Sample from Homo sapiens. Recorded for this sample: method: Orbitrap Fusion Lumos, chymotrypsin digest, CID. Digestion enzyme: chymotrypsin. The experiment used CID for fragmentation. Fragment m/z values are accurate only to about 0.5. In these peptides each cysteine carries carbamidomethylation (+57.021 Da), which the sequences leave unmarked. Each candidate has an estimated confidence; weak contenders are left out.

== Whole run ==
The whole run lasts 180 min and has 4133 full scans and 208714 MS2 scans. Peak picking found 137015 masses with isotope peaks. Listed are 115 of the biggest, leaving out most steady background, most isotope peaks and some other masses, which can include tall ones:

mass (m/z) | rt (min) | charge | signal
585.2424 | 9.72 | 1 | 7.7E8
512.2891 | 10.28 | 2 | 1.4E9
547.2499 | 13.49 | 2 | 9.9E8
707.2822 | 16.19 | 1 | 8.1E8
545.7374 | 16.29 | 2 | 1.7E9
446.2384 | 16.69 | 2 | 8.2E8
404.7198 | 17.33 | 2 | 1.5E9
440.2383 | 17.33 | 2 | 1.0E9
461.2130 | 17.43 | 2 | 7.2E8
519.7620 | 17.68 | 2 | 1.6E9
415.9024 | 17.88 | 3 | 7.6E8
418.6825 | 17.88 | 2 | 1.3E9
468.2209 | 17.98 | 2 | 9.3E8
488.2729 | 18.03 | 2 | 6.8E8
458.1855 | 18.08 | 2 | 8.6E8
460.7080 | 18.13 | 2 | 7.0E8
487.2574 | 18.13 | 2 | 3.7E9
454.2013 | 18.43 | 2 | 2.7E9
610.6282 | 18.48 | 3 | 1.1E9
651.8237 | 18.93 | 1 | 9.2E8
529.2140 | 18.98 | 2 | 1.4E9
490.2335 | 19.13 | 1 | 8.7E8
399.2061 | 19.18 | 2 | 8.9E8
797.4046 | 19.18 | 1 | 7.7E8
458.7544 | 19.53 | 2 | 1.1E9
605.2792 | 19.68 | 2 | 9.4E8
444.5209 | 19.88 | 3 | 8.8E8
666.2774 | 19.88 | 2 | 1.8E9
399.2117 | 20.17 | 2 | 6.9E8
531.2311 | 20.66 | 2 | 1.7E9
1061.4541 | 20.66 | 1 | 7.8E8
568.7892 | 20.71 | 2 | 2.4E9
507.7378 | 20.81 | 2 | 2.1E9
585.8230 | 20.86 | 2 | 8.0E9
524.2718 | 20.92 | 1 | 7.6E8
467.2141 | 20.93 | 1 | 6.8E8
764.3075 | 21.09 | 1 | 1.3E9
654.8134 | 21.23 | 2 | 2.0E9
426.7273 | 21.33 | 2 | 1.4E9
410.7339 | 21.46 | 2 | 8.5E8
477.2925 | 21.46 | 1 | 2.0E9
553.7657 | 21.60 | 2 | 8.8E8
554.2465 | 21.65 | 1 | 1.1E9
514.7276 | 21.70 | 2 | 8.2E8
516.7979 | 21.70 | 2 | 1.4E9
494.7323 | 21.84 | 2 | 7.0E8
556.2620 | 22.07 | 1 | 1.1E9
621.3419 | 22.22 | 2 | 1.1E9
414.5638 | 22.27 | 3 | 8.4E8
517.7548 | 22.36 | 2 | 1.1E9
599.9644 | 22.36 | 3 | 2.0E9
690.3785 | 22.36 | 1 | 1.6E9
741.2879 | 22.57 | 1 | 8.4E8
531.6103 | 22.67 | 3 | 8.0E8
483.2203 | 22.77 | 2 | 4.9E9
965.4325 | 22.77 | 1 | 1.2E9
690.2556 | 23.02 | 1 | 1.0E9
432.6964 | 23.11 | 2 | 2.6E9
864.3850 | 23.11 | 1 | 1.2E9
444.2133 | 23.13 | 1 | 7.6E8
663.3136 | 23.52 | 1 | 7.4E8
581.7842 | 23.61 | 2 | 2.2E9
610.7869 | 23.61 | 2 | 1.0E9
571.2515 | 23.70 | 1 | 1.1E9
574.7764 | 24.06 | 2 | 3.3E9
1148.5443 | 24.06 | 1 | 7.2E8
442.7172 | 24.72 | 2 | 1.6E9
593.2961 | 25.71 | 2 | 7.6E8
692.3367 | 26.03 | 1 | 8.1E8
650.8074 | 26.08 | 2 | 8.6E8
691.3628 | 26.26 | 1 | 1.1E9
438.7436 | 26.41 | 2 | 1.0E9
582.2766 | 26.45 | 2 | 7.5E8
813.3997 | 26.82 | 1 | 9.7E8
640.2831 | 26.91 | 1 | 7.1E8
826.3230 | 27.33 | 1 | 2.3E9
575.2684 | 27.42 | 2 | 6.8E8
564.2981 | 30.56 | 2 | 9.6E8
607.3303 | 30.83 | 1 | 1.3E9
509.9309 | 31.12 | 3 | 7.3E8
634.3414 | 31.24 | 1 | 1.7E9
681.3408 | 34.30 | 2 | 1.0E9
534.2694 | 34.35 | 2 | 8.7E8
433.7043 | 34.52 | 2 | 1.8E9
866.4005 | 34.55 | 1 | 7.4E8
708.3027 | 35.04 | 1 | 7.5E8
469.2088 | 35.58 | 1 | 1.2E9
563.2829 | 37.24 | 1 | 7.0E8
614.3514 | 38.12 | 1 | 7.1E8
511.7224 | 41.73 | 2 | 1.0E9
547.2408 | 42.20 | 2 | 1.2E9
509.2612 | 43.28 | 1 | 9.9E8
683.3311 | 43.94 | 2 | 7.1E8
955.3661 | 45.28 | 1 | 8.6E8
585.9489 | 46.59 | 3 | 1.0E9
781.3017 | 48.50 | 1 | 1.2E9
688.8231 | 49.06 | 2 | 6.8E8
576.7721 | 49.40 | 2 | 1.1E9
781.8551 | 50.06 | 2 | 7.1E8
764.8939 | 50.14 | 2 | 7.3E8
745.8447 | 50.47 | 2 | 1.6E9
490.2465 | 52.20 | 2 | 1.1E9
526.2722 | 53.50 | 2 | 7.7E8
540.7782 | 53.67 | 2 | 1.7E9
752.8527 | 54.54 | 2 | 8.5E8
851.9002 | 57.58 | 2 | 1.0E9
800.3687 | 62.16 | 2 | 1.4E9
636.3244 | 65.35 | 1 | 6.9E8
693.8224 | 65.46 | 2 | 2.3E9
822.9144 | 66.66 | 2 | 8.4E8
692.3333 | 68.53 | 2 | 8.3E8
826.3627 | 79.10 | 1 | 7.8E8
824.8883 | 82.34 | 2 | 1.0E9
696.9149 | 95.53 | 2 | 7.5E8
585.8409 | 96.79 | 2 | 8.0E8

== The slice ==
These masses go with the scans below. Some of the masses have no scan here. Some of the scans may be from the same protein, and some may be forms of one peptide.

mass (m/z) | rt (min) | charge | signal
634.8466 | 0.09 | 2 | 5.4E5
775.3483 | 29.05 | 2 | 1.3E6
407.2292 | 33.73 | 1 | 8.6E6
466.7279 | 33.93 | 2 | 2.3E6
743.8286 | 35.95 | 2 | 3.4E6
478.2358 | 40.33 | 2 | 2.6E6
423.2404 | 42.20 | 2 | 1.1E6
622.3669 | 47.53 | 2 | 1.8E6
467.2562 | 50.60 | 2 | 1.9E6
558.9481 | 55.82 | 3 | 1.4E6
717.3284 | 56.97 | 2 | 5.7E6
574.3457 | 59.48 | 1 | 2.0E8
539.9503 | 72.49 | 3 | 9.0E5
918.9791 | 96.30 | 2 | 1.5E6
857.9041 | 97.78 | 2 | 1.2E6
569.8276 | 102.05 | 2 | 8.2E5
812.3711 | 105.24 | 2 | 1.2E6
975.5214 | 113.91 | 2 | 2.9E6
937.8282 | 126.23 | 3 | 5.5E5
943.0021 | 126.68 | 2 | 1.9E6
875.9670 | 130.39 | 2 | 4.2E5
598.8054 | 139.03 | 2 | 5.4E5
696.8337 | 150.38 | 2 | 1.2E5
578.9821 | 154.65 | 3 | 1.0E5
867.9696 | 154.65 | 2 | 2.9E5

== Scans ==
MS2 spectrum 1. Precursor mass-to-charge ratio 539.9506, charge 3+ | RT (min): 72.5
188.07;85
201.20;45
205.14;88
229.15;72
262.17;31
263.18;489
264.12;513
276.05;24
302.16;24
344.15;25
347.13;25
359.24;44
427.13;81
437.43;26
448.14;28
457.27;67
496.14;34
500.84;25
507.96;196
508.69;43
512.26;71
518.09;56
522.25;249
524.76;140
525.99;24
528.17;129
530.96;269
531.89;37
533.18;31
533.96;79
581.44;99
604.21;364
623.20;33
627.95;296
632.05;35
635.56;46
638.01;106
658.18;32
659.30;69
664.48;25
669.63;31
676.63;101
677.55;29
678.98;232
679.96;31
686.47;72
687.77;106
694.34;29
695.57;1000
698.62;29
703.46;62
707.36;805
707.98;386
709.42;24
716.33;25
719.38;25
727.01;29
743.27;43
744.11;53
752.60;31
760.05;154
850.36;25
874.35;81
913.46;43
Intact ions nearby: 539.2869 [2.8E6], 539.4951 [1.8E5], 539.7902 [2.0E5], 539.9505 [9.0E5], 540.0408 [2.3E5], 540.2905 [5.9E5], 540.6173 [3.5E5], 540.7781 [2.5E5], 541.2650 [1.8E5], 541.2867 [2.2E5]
Proposed sequence: VEDIISRVRGGSSGW (prob. 99%)
Labelled peaks:
y1 205.14
y2 262.17
y10++ 524.76
y11++ 581.44
y12++ 638.01
y13++ 695.57
y14++ 760.05
b2 229.15
b3 344.15
b4 457.27
b13++ 678.98
b14++ 707.36
a2 201.20

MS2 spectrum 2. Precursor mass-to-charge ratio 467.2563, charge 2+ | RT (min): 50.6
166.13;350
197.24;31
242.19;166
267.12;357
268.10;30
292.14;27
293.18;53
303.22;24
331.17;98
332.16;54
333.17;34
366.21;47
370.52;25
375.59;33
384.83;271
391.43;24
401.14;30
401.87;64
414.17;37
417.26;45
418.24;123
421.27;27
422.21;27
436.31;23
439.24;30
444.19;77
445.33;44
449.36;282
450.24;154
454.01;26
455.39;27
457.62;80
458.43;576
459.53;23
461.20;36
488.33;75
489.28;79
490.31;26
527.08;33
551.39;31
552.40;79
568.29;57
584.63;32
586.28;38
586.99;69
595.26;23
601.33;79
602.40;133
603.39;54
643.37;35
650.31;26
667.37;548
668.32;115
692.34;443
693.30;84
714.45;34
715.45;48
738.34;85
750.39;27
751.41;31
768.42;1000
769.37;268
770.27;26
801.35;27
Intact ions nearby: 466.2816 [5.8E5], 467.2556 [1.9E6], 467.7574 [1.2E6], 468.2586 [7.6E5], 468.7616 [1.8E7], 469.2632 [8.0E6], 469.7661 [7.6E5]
Proposed sequence: KLPDNVTF (prob. 99%)
Labelled peaks:
y1 166.13
y2 267.12
y3 366.21
y5 595.26
y6 692.34
b2 242.19
b5 568.29
b6 667.37
b7 768.42
b7++ 384.83
b4-H2O 436.31
b6-NH3 650.31
b7-H2O 750.39
b7-NH3 751.41
p-H2O++ 458.43
b6 isotope 668.32
y6 isotope 693.30
b7 isotope 769.37

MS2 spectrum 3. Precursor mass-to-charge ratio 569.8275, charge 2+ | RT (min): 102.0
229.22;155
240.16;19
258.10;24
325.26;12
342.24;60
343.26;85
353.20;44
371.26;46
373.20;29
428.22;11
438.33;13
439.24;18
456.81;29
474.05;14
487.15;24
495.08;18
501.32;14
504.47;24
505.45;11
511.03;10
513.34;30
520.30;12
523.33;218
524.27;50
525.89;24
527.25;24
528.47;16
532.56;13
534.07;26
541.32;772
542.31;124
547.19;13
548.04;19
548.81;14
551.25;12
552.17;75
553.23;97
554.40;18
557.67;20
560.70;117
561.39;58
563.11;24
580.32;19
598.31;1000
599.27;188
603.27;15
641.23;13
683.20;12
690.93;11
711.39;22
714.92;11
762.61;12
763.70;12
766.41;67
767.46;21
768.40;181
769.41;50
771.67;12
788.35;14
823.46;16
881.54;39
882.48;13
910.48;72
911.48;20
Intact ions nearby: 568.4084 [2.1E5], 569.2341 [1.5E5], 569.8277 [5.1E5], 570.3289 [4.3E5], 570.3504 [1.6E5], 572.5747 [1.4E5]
Proposed sequence: GVTIGIGPAGSPL (prob. 99%)
Labelled peaks:
y2 229.22
y4 373.20
y6 541.32
y7 598.31
y8 711.39
y9 768.40
y10 881.54
b3 258.10
b4 371.26
b9 766.41
b11 910.48
b4-H2O 353.20
b6-H2O 523.33
a4 343.26
a6 513.34
p-H2O++ 560.70
b6-H2O isotope 524.27
y6 isotope 542.31
y7 isotope 599.27
b9 isotope 767.46
y9 isotope 769.41
y10 isotope 882.48
b11 isotope 911.48

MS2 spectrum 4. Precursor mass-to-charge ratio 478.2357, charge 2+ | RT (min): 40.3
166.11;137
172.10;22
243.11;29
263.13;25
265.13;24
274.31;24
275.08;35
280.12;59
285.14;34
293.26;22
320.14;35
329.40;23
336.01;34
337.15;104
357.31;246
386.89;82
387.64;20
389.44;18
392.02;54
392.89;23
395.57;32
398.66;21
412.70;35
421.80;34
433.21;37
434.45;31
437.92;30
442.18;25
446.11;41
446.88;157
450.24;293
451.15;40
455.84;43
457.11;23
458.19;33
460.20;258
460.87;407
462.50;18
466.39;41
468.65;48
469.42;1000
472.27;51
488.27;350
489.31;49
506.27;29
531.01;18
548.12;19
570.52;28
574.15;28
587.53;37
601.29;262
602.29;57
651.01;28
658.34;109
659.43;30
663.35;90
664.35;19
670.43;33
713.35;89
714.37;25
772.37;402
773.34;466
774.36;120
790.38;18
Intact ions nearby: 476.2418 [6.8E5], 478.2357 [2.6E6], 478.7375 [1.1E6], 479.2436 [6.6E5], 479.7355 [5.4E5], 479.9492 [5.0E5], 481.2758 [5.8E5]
Proposed sequence: EYGRIGNF (prob. 90%)
Labelled peaks:
y1 166.11
y2 280.12
y3 337.15
y4 450.24
y6 663.35
b2 293.26
b4 506.27
b7 790.38
y2-NH3 263.13
y3-NH3 320.14
y4-NH3 433.21
b2-H2O 275.08
b4-H2O 488.27
b5-H2O 601.29
b6-H2O 658.34
b7-H2O 772.37
b7-NH3 773.34
a2 265.13
p-H2O++ 469.42
y4 isotope 451.15
y6 isotope 664.35
b7-NH3 isotope 774.36

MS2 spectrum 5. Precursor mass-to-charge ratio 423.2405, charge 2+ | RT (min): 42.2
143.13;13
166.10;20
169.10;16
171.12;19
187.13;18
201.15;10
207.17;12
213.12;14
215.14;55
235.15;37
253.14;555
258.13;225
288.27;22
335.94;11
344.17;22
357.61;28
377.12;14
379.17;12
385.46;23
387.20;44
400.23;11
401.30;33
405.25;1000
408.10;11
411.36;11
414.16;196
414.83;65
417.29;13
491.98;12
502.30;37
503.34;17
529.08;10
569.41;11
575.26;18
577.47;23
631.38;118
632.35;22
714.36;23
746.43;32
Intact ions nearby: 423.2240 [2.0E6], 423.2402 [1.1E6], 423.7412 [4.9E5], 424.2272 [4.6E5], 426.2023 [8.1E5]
Proposed sequence: VDETLRL (prob. 99%)
Labelled peaks:
y2 288.27
y3 401.30
y4 502.30
y5 631.38
y6 746.43
b2 215.14
b3 344.17
b6 714.36
p-H2O++ 414.16
y5 isotope 632.35

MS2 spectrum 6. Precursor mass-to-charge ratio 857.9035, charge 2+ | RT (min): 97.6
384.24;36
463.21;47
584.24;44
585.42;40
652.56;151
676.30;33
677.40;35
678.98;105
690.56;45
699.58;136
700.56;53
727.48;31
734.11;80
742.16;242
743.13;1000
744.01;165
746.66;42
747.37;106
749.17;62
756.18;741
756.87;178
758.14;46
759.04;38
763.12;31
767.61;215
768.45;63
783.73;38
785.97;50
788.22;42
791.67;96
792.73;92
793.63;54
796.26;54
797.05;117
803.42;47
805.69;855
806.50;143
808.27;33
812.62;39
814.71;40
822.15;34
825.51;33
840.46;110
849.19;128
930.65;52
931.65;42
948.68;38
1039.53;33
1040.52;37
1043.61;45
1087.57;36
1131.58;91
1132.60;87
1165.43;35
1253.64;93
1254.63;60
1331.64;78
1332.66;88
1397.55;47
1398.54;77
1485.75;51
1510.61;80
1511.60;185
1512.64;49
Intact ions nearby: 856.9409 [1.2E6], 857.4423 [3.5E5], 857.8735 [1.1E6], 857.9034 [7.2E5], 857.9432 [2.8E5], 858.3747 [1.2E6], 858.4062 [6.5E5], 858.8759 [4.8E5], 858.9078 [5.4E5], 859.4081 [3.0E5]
Proposed sequence: VMPDGQFKDISLSDY (prob. 99%)
Labelled peaks:
y3 384.24
y5 584.24
y9 1087.57
y13++ 743.13
b10 1131.58
b12 1331.64
b14++ 767.61
a7 747.37
p-H2O++ 849.19

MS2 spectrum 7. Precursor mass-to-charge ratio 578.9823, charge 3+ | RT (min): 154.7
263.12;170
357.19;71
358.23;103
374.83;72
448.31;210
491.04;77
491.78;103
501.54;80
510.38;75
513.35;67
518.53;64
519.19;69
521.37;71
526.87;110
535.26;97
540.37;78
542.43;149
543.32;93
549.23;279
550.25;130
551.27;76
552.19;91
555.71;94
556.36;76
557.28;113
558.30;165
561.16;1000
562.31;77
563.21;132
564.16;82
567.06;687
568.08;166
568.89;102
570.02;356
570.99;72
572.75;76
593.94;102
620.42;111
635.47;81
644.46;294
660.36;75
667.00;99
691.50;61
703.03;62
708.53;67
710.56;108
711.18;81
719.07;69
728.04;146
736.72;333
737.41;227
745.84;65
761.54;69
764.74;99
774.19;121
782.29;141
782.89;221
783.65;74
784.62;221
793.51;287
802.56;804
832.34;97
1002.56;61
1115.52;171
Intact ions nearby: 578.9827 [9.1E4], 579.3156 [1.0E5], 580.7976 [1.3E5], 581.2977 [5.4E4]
Proposed sequence: STTGALESAIAIATGKML (prob. 90%)
Labelled peaks:
y2 263.12
y4 448.31
y5 549.23
y6 620.42
y16++ 774.19
b7 660.36
b11 1002.56
b12 1115.52
b12++ 558.30
b14++ 644.46
b16++ 736.72
b17++ 802.56
b6-H2O 513.35
b14-H2O++ 635.47
b16-H2O++ 728.04
b17-H2O++ 793.51
b13++ or y12-H2O++ 593.94
y5 isotope 550.25

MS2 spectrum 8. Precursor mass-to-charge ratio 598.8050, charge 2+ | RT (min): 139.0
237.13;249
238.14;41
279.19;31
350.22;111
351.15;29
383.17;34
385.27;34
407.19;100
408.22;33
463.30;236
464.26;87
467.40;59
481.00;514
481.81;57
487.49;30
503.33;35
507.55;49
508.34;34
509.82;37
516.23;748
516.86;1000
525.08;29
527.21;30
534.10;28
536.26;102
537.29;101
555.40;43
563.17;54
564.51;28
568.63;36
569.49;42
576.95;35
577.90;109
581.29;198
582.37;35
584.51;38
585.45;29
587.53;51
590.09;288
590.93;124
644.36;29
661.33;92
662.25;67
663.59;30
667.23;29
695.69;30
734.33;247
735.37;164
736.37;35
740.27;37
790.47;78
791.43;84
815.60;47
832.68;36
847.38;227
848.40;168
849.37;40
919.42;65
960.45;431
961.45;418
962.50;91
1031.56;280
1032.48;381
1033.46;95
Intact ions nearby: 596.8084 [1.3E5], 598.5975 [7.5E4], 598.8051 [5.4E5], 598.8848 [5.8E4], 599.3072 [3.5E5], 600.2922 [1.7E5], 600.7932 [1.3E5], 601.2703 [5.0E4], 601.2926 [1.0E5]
Proposed sequence: FVCPTEIIAF (prob. 99%)
Labelled peaks:
y2 237.13
y3 350.22
y4 463.30
y7 790.47
b3 407.19
b6 734.33
b7 847.38
b8 960.45
b9 1031.56
p-H2O++ 590.09
y3 isotope 351.15
b3 isotope 408.22
y4 isotope 464.26

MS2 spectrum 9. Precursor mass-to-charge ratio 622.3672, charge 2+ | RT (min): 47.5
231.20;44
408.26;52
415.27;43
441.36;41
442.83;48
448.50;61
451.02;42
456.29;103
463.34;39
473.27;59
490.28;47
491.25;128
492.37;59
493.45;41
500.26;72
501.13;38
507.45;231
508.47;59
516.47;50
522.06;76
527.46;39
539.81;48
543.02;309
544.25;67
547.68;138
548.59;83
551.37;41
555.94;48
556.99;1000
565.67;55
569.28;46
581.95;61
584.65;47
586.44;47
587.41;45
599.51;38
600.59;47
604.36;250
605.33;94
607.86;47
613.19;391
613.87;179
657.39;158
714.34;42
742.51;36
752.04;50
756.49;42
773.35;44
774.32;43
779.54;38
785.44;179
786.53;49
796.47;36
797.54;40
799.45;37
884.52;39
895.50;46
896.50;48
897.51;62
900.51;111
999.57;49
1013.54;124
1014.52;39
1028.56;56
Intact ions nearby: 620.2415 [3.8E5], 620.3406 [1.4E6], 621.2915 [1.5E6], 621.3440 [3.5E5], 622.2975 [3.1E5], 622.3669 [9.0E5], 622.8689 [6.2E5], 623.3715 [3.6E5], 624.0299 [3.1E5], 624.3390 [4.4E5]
Proposed sequence: SKAKEIGADLVL (prob. 99%)
Labelled peaks:
y2 231.20
y10 1028.56
b4 415.27
b6 657.39
b7 714.34
b8 785.44
b9 900.51
b10 1013.54
b10++ 507.45
b11++ 556.99
y6-H2O 569.28
p-H2O++ 613.19
b8 isotope 786.53
b10 isotope 1014.52

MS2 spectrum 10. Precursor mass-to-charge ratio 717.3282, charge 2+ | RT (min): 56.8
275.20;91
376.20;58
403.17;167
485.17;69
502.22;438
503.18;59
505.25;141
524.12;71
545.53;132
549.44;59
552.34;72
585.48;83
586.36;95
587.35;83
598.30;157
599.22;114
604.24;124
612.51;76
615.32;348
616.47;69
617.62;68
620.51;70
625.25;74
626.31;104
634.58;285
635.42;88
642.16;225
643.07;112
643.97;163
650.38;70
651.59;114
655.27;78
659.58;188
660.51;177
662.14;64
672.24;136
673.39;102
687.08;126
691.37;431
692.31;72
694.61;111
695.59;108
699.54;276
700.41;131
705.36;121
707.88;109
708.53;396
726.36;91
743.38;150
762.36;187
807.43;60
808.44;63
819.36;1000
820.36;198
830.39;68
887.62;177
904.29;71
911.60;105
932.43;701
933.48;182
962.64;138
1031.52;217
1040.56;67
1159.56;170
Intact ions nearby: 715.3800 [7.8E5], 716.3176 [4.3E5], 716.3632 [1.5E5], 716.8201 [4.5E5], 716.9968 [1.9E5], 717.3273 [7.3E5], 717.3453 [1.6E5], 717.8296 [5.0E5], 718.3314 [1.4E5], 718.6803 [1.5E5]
Proposed sequence: NCQVIGASVDSHF (prob. 99%)
Labelled peaks:
y4 505.25
y5 604.24
y6 691.37
y7 762.36
y8 819.36
y9 932.43
y10 1031.52
y11 1159.56
b2 275.20
b3 403.17
b4 502.22
b5 615.32
b6 672.24
b7 743.38
b8 830.39
b4-NH3 485.17
b5-NH3 598.30
b6-NH3 655.27
b7-NH3 726.36
p-H2O++ 708.53
b4 isotope 503.18
b5 isotope 616.47
y6 isotope 692.31
y8 isotope 820.36
y9 isotope 933.48

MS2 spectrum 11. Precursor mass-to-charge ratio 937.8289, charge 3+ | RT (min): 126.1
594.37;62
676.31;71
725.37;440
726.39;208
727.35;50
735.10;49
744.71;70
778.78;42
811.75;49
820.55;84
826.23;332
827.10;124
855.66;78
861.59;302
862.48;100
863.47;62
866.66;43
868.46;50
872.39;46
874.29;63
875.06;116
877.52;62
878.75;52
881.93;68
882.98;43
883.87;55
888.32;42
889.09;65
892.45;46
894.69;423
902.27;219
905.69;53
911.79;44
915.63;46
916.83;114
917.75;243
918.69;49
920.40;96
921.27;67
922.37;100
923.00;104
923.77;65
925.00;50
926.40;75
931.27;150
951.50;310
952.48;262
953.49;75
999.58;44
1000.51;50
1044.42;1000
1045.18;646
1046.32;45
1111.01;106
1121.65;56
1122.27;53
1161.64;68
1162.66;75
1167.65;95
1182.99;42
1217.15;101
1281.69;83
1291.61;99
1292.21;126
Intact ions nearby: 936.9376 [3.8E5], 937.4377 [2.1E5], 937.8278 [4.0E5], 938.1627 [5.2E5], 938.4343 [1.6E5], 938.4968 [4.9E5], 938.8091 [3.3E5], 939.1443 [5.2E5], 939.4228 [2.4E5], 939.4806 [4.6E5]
Proposed sequence: SLVVHGPGDLRLENYPIPEPGPNEVL (prob. 90%)
Labelled peaks:
y7 725.37
y9 951.50
y11 1161.64
b15++ 826.23
b17++ 931.27
b19++ 1044.42
b24++ 1291.61
b24+++ 861.59
y7 isotope 726.39

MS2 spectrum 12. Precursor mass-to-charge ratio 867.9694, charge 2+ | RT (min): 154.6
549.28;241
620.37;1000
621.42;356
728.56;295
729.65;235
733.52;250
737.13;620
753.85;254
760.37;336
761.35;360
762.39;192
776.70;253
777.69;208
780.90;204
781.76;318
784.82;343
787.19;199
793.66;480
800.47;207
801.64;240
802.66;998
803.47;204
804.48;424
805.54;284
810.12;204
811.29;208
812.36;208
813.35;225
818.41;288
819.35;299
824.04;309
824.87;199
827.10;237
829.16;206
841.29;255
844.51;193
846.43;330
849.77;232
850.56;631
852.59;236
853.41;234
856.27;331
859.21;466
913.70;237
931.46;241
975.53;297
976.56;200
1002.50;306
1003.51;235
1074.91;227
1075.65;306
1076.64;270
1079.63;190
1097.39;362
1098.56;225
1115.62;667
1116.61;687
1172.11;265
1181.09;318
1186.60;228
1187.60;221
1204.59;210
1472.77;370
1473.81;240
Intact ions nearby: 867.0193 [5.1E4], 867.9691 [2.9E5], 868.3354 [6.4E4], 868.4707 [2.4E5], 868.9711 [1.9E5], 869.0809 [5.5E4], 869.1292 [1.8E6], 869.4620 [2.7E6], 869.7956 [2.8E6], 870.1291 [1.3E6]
The same neutral mass as scan 7, in a different charge state and at about the same time. Shared peaks include that scan's b11, b12, b16++, b17++, y5 and y6.
Proposed sequence: STTGALESAIAIATGKML (prob. 99%)
Labelled peaks:
y5 549.28
y6 620.37
y7 733.52
y8 804.48
y11 1075.65
y12 1204.59
b9 818.41
b10 931.46
b11 1002.50
b12 1115.62
b13 1186.60
b16 1472.77
b16++ 737.13
b17++ 802.66
b9-H2O 800.47
p-H2O++ 859.21
y6 isotope 621.42
y8 isotope 805.54
b11 isotope 1003.51
b16 isotope 1473.81

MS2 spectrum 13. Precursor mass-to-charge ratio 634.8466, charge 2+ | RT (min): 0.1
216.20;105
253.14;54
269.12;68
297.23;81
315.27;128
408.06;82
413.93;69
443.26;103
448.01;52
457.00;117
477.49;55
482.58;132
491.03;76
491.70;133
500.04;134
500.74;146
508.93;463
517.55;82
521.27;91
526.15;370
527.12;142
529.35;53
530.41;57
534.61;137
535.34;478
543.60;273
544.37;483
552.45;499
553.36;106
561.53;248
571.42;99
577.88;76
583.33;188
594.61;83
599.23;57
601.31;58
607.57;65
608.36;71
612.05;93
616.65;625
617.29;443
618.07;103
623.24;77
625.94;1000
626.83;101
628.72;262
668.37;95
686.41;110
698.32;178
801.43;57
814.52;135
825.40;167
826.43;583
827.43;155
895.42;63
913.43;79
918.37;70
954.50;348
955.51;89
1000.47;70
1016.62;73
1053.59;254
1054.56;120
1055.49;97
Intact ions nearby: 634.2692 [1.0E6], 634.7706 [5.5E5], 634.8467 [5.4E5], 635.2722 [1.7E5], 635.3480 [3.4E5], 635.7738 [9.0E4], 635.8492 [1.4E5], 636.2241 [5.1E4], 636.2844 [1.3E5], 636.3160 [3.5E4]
Proposed sequence: SKVKKDKSDSF (prob. 99%)
Labelled peaks:
y2 253.14
y5 583.33
y6 698.32
y7 826.43
y7++ 413.93
y8 954.50
y9 1053.59
b2 216.20
b3 315.27
b4 443.26
b5 571.42
b6 686.41
b7 814.52
b9 1016.62
b9++ 508.93
b10++ 552.45
b3-H2O 297.23
b6-H2O 668.37
p-H2O++ 625.94
y7 isotope 827.43
y8 isotope 955.51
y9 isotope 1054.56

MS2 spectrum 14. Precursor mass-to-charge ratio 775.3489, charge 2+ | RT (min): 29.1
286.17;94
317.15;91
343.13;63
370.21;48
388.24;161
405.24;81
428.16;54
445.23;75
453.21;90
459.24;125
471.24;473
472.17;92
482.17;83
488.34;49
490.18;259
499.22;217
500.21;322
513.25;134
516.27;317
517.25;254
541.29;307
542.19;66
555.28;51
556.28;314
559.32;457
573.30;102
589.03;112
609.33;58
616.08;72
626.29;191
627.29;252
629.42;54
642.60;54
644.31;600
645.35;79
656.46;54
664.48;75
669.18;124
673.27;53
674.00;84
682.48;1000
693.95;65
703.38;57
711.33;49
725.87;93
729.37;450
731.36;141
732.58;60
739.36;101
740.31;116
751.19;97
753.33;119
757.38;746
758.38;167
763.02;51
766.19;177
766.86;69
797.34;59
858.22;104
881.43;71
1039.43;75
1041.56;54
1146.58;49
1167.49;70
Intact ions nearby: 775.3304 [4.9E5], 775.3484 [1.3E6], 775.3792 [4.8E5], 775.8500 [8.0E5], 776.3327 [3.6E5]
Proposed sequence: VSPVKNQGACGSCW (prob. 99%)
Labelled peaks:
y5 669.18
y6 740.31
y7 797.34
y9 1039.43
y12++ 682.48
y13++ 725.87
b7 753.33
b9 881.43
b10 1041.56
p-H2O++ 766.19

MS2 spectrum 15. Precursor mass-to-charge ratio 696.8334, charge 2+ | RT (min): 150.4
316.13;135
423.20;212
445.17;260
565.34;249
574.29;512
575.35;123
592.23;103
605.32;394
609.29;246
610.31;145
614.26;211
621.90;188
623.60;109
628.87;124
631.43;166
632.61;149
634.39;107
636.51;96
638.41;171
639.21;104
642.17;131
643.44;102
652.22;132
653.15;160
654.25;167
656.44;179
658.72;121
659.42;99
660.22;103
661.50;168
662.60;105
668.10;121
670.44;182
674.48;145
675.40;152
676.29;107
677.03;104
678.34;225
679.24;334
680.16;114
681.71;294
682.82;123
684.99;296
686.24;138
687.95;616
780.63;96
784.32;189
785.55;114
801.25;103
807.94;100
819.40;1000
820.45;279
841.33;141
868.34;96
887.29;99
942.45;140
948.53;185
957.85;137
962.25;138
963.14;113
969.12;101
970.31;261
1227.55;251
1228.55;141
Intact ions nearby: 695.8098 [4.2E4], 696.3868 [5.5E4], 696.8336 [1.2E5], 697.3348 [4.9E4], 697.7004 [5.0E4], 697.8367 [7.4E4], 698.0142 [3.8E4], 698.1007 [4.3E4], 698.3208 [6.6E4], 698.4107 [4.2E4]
Proposed sequence: [-17.0265]-QFWEPLGETRF (prob. 99%)
Labelled peaks:
y3 423.20
y5 609.29
y7 819.40
y8 948.53
b3 445.17
b4 574.29
b6 784.32
b7 841.33
b8 970.31
b10 1227.55
y5-NH3 592.23
b5-H2O 653.15
b5-NH3 654.25
b10-H2O++ 605.32
a8 942.45
p-H2O++ 687.95
b4 isotope 575.35
y7 isotope 820.45
b10 isotope 1228.55

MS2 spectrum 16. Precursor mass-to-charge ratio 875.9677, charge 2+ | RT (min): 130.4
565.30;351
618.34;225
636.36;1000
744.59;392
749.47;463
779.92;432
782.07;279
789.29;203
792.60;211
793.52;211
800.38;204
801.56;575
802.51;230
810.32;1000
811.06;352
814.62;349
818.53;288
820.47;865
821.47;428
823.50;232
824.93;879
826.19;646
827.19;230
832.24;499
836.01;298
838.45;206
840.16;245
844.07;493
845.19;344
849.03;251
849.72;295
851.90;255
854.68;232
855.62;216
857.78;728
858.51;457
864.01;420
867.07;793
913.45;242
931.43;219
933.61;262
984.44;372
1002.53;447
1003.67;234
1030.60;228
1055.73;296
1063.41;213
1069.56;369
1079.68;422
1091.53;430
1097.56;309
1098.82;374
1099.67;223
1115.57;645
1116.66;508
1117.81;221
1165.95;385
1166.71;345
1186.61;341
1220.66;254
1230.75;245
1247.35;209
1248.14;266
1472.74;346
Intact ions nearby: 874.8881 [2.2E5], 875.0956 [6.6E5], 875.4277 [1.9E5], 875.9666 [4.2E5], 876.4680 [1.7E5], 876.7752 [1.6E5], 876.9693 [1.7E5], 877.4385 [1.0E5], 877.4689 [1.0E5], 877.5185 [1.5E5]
Relative to scan 7, the neutral mass is about 16.00 Da heavier. The peaks in common include scan 7's b11 and b12. Moved by the same mass, divided by the ion's charge: that scan's y5 to 565.30, y6 to 636.36, y16++ to 782.07.
Proposed sequence: STTGALESAIAIATGKM[+15.9949]L (prob. 99%)
Labelled peaks:
y5 565.30
y6 636.36
y7 749.47
y8 820.47
y9 933.61
y11 1091.53
y12 1220.66
y16++ 782.07
b9 818.53
b10 931.43
b11 1002.53
b12 1115.57
b13 1186.61
b16 1472.74
y6-H2O 618.34
y17-H2O++ 823.50
b9-H2O 800.38
b10-H2O 913.45
b12-H2O 1097.56
p-H2O++ 867.07
y8 isotope 821.47
b11 isotope 1003.67
b12 isotope 1116.66

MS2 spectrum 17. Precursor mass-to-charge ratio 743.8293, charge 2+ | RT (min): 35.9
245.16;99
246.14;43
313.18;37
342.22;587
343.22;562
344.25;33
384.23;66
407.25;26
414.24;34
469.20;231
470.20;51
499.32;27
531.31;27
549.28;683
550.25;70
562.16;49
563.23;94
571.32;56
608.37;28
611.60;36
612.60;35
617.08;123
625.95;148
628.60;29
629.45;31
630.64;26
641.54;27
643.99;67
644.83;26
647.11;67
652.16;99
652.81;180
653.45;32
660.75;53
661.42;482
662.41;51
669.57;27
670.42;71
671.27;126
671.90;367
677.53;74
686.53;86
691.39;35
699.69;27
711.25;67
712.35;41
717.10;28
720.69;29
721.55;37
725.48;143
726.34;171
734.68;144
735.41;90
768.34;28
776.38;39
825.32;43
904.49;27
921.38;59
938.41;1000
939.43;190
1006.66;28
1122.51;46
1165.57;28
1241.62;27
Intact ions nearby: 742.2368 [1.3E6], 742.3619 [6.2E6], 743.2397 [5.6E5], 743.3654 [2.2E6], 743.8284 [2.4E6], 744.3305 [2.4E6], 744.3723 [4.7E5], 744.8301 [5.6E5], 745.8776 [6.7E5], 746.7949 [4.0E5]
Proposed sequence: NNHGCQGGLPSQAF (prob. 99%)
Labelled peaks:
y5 549.28
y8 776.38
y9 904.49
b6 711.25
b7 768.34
b8 825.32
b9 938.41
b11 1122.51
b12++ 625.95
b13++ 661.42
y5-H2O 531.31
y12-NH3 1241.62
b9-NH3 921.38
p-H2O++ 734.68
y5 isotope 550.25
b9 isotope 939.43

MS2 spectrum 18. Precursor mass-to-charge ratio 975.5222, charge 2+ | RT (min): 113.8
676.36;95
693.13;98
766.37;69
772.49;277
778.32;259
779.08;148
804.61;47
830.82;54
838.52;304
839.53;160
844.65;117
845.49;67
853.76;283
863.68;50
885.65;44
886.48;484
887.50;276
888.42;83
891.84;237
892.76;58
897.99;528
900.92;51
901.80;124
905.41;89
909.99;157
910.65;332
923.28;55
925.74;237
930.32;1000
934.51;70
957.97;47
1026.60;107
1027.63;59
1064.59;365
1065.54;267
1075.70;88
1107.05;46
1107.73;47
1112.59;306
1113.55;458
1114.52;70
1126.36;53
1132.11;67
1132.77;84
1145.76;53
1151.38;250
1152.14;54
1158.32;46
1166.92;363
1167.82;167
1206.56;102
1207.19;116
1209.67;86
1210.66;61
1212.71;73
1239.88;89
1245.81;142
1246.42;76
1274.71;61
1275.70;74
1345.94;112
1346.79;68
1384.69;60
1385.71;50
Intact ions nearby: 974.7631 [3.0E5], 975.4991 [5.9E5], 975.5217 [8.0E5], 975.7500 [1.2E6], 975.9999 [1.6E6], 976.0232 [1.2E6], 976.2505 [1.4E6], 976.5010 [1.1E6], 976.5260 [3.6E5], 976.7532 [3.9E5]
Proposed sequence: RLENYPIPEPGPNEVLL (prob. 90%)
Labelled peaks:
y8 838.52
y10 1064.59
y12 1274.71
b5 676.36
b7 886.48
b9 1112.59
b10 1209.67
y8 isotope 839.53
b7 isotope 887.50
y10 isotope 1065.54
b10 isotope 1210.66

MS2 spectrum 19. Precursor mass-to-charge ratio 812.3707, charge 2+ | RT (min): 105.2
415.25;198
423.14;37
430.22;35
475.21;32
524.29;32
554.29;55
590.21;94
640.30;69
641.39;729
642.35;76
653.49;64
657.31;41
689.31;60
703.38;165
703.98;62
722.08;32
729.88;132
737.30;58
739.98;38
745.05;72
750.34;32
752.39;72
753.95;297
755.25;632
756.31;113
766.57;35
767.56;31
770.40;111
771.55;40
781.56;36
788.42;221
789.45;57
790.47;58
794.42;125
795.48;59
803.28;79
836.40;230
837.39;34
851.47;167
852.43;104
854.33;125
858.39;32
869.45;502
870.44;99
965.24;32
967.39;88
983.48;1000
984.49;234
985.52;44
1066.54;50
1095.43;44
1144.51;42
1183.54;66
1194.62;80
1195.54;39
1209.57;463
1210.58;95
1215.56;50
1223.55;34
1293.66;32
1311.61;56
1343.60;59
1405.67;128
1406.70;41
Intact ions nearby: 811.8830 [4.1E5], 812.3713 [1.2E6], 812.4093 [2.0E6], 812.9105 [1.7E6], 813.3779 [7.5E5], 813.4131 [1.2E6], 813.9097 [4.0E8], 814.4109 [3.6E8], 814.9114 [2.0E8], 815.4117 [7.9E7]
Proposed sequence: SLAEQQLVDCAQDF (prob. 99%)
Labelled peaks:
y6 755.25
y7 854.33
y8 967.39
y9 1095.43
y10 1223.55
b6 657.31
b7 770.40
b8 869.45
b9 984.49
b10 1144.51
b11 1215.56
b12 1343.60
y6-H2O 737.30
y7-H2O 836.40
y12-H2O 1405.67
b7-H2O 752.39
b8-H2O 851.47
y6 isotope 756.31
b7 isotope 771.55
b8 isotope 870.44
b9 isotope 985.52
y12-H2O isotope 1406.70

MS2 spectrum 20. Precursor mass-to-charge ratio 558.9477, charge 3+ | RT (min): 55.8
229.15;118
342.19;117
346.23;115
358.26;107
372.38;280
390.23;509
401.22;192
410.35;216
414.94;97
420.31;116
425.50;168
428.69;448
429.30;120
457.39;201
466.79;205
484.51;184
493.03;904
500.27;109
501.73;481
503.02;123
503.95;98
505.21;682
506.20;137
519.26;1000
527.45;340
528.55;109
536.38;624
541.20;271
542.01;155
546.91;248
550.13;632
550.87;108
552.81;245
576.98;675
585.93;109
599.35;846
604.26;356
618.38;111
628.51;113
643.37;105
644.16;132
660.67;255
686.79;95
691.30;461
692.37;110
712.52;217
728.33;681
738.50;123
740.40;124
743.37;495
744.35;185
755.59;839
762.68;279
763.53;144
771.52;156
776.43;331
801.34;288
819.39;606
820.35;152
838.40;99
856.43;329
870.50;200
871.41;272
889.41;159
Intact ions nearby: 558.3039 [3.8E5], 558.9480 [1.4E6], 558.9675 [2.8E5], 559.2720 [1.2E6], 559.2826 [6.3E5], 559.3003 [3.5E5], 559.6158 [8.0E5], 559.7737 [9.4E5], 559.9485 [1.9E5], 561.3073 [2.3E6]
Against scan 10, the neutral mass is about 241.18 Da heavier. Recurring here: that scan's y4, y5, y6 and y8. Moved by the same mass: that scan's b4 to 743.37 (b6 here), b5 to 856.43 (b7 here).
Proposed sequence: KLNCQVIGASVDSHF (prob. 99%)
Labelled peaks:
y3 390.23
y4 505.21
y5 604.26
y6 691.30
y8 819.39
y8++ 410.35
y9++ 466.79
b6 743.37
b6++ 372.38
b7 856.43
b7++ 428.69
b8++ 457.39
b9++ 493.03
b10++ 536.38
b11++ 585.93
b12++ 643.37
b13++ 686.79
b14++ 755.59
b10-H2O++ 527.45
b11-H2O++ 576.98
y4 isotope 506.20
y6 isotope 692.37
b6 isotope 744.35
y8 isotope 820.35

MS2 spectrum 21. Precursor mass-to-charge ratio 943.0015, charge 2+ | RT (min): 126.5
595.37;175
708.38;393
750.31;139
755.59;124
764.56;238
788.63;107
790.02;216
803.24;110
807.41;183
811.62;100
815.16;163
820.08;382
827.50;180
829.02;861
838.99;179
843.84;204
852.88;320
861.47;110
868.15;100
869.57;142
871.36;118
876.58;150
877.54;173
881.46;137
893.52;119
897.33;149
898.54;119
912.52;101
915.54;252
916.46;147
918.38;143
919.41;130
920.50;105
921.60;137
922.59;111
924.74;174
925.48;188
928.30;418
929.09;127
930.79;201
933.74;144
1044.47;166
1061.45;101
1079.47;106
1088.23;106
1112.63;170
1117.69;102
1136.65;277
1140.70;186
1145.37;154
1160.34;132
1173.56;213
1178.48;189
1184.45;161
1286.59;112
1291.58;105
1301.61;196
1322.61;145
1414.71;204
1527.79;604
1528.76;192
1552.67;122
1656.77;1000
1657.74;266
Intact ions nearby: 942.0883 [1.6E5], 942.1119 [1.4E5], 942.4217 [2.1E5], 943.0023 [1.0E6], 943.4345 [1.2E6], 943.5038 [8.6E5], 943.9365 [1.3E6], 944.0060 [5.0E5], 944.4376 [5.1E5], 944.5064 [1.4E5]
Proposed sequence: KLPDNVTFEEGALIEPL (prob. 99%)
Labelled peaks:
y10 1117.69
b8 915.54
b9 1044.47
b10 1173.56
b12 1301.61
b13 1414.71
b14 1527.79
b15 1656.77
b15++ 829.02
b7-H2O 750.31
b15-H2O++ 820.08
b8 isotope 916.46
b15 isotope 1657.74

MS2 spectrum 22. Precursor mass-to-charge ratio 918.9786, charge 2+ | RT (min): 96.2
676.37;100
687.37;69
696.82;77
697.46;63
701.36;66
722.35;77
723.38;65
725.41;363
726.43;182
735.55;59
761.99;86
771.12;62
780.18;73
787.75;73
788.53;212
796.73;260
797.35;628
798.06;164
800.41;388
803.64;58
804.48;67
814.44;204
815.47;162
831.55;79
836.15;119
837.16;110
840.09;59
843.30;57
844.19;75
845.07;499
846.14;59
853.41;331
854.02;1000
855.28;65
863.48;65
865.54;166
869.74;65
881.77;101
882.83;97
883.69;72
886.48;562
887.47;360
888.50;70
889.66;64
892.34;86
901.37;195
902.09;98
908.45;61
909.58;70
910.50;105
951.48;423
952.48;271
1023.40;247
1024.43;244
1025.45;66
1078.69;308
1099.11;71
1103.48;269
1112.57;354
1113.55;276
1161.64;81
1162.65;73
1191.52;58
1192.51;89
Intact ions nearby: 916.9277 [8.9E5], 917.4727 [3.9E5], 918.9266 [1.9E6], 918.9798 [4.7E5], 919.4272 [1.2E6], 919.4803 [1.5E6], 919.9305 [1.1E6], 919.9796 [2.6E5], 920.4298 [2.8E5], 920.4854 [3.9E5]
Relative to scan 18, the neutral mass is about 113.09 Da lighter. Shared peaks include scan 18's b5, b7 and b9. Moved by the same mass: that scan's y8 to 725.41 (y7 here), y10 to 951.48 (y9 here), y12 to 1161.64 (y11 here).
Proposed sequence: RLENYPIPEPGPNEVL (prob. 90%)
Labelled peaks:
y7 725.41
y9 951.48
y11 1161.64
b5 676.37
b7 886.48
b9 1112.57
b15++ 853.41
b10-H2O 1191.52
b10-NH3 1192.51
y7 isotope 726.43
b7 isotope 887.47
y9 isotope 952.48
b9 isotope 1113.55
y11 isotope 1162.65

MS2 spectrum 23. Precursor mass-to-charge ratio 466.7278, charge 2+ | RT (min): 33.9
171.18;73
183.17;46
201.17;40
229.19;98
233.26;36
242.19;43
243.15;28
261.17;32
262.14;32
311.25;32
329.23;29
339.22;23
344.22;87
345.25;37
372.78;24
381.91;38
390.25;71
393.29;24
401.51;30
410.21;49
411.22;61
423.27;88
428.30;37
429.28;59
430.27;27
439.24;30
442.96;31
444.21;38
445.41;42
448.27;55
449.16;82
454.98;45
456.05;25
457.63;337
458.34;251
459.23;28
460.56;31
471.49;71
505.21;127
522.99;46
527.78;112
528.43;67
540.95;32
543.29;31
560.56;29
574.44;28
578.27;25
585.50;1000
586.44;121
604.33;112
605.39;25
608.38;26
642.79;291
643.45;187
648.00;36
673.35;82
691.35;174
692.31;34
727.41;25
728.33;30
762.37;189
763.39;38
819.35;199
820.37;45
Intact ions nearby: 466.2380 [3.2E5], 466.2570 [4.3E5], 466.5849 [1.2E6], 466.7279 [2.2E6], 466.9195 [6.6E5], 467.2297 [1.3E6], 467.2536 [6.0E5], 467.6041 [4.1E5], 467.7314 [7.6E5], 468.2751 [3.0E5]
Against scan 10, the neutral mass is about 501.20 Da lighter. The peaks in common include that scan's y4, y5, y6, y7 and y8. Shifted by that mass: that scan's b6 to 171.18 (b2 here), b7 to 242.19 (b3 here), b8 to 329.23 (b4 here).
Proposed sequence: IGASVDSHF (prob. 99%)
Labelled peaks:
y3 390.25
y4 505.21
y5 604.33
y6 691.35
y7 762.37
y8 819.35
b2 171.18
b3 242.19
b4 329.23
b5 428.30
b6 543.29
y6-H2O 673.35
b4-H2O 311.25
p-H2O++ 457.63
y5 isotope 605.39
y6 isotope 692.31
y7 isotope 763.39
y8 isotope 820.37

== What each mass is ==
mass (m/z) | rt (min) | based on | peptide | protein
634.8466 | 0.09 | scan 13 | SKVKKDKSDSF | C8A
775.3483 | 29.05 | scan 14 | VSPVKNQGACGSCW | CTSH
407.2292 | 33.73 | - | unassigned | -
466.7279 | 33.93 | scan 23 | IGASVDSHF | PRDX1
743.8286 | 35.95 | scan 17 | NNHGCQGGLPSQAF | CTSH
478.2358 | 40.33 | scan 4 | EYGRIGNF | SORD
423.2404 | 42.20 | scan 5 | VDETLRL | PRDX1 (or a close relative)
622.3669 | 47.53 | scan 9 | SKAKEIGADLVL | SORD
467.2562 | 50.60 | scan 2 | KLPDNVTF | SORD
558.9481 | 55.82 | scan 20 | KLNCQVIGASVDSHF | PRDX1
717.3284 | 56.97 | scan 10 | NCQVIGASVDSHF | PRDX1
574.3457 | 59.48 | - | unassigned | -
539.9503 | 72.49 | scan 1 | VEDIISRVRGGSSGW | C8A
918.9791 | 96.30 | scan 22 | RLENYPIPEPGPNEVL | SORD
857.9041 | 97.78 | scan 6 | VMPDGQFKDISLSDY | PRDX1
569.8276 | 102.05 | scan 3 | GVTIGIGPAGSPL | C8A
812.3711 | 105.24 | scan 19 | SLAEQQLVDCAQDF | CTSH
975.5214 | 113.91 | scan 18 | RLENYPIPEPGPNEVLL | SORD
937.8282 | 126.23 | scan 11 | SLVVHGPGDLRLENYPIPEPGPNEVL | SORD
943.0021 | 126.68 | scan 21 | KLPDNVTFEEGALIEPL | SORD
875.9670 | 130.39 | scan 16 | STTGALESAIAIATGKM[+15.9949]L | CTSH
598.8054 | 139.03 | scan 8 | FVCPTEIIAF | PRDX1 (or a close relative)
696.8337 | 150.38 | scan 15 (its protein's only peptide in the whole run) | [-17.0265]-QFWEPLGETRF | XYLT2 (rests on one peptide)
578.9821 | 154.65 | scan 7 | STTGALESAIAIATGKML | CTSH
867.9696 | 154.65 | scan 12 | STTGALESAIAIATGKML | CTSH

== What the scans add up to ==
- Scans 1, 3 and 13: 3 peptides of Complement component C8 alpha chain (C8A, P07357). These scans cover residues 238-261 and 416-430 of its 584 residues.
- Scans 2, 4, 9, 11, 18, 21 and 22: 7 peptides of Sorbitol dehydrogenase (SORD, Q00796). These scans cover residues 11-37, 53-60, 142-158 and 211-222 of its 357 residues.
- Scans 5, 6, 8, 10, 20 and 23: 6 peptides of Peroxiredoxin-1 (PRDX1, Q06830). These scans cover residues 20-34, 50-59, 68-82 and 153-159 of its 199 residues. 2 of the peptides could also come from a close relative.
- Scans 7, 12, 14, 16, 17 and 19: 4 peptides of Pro-cathepsin H (CTSH, P09668). These scans cover residues 129-142 and 145-190 of its 335 residues.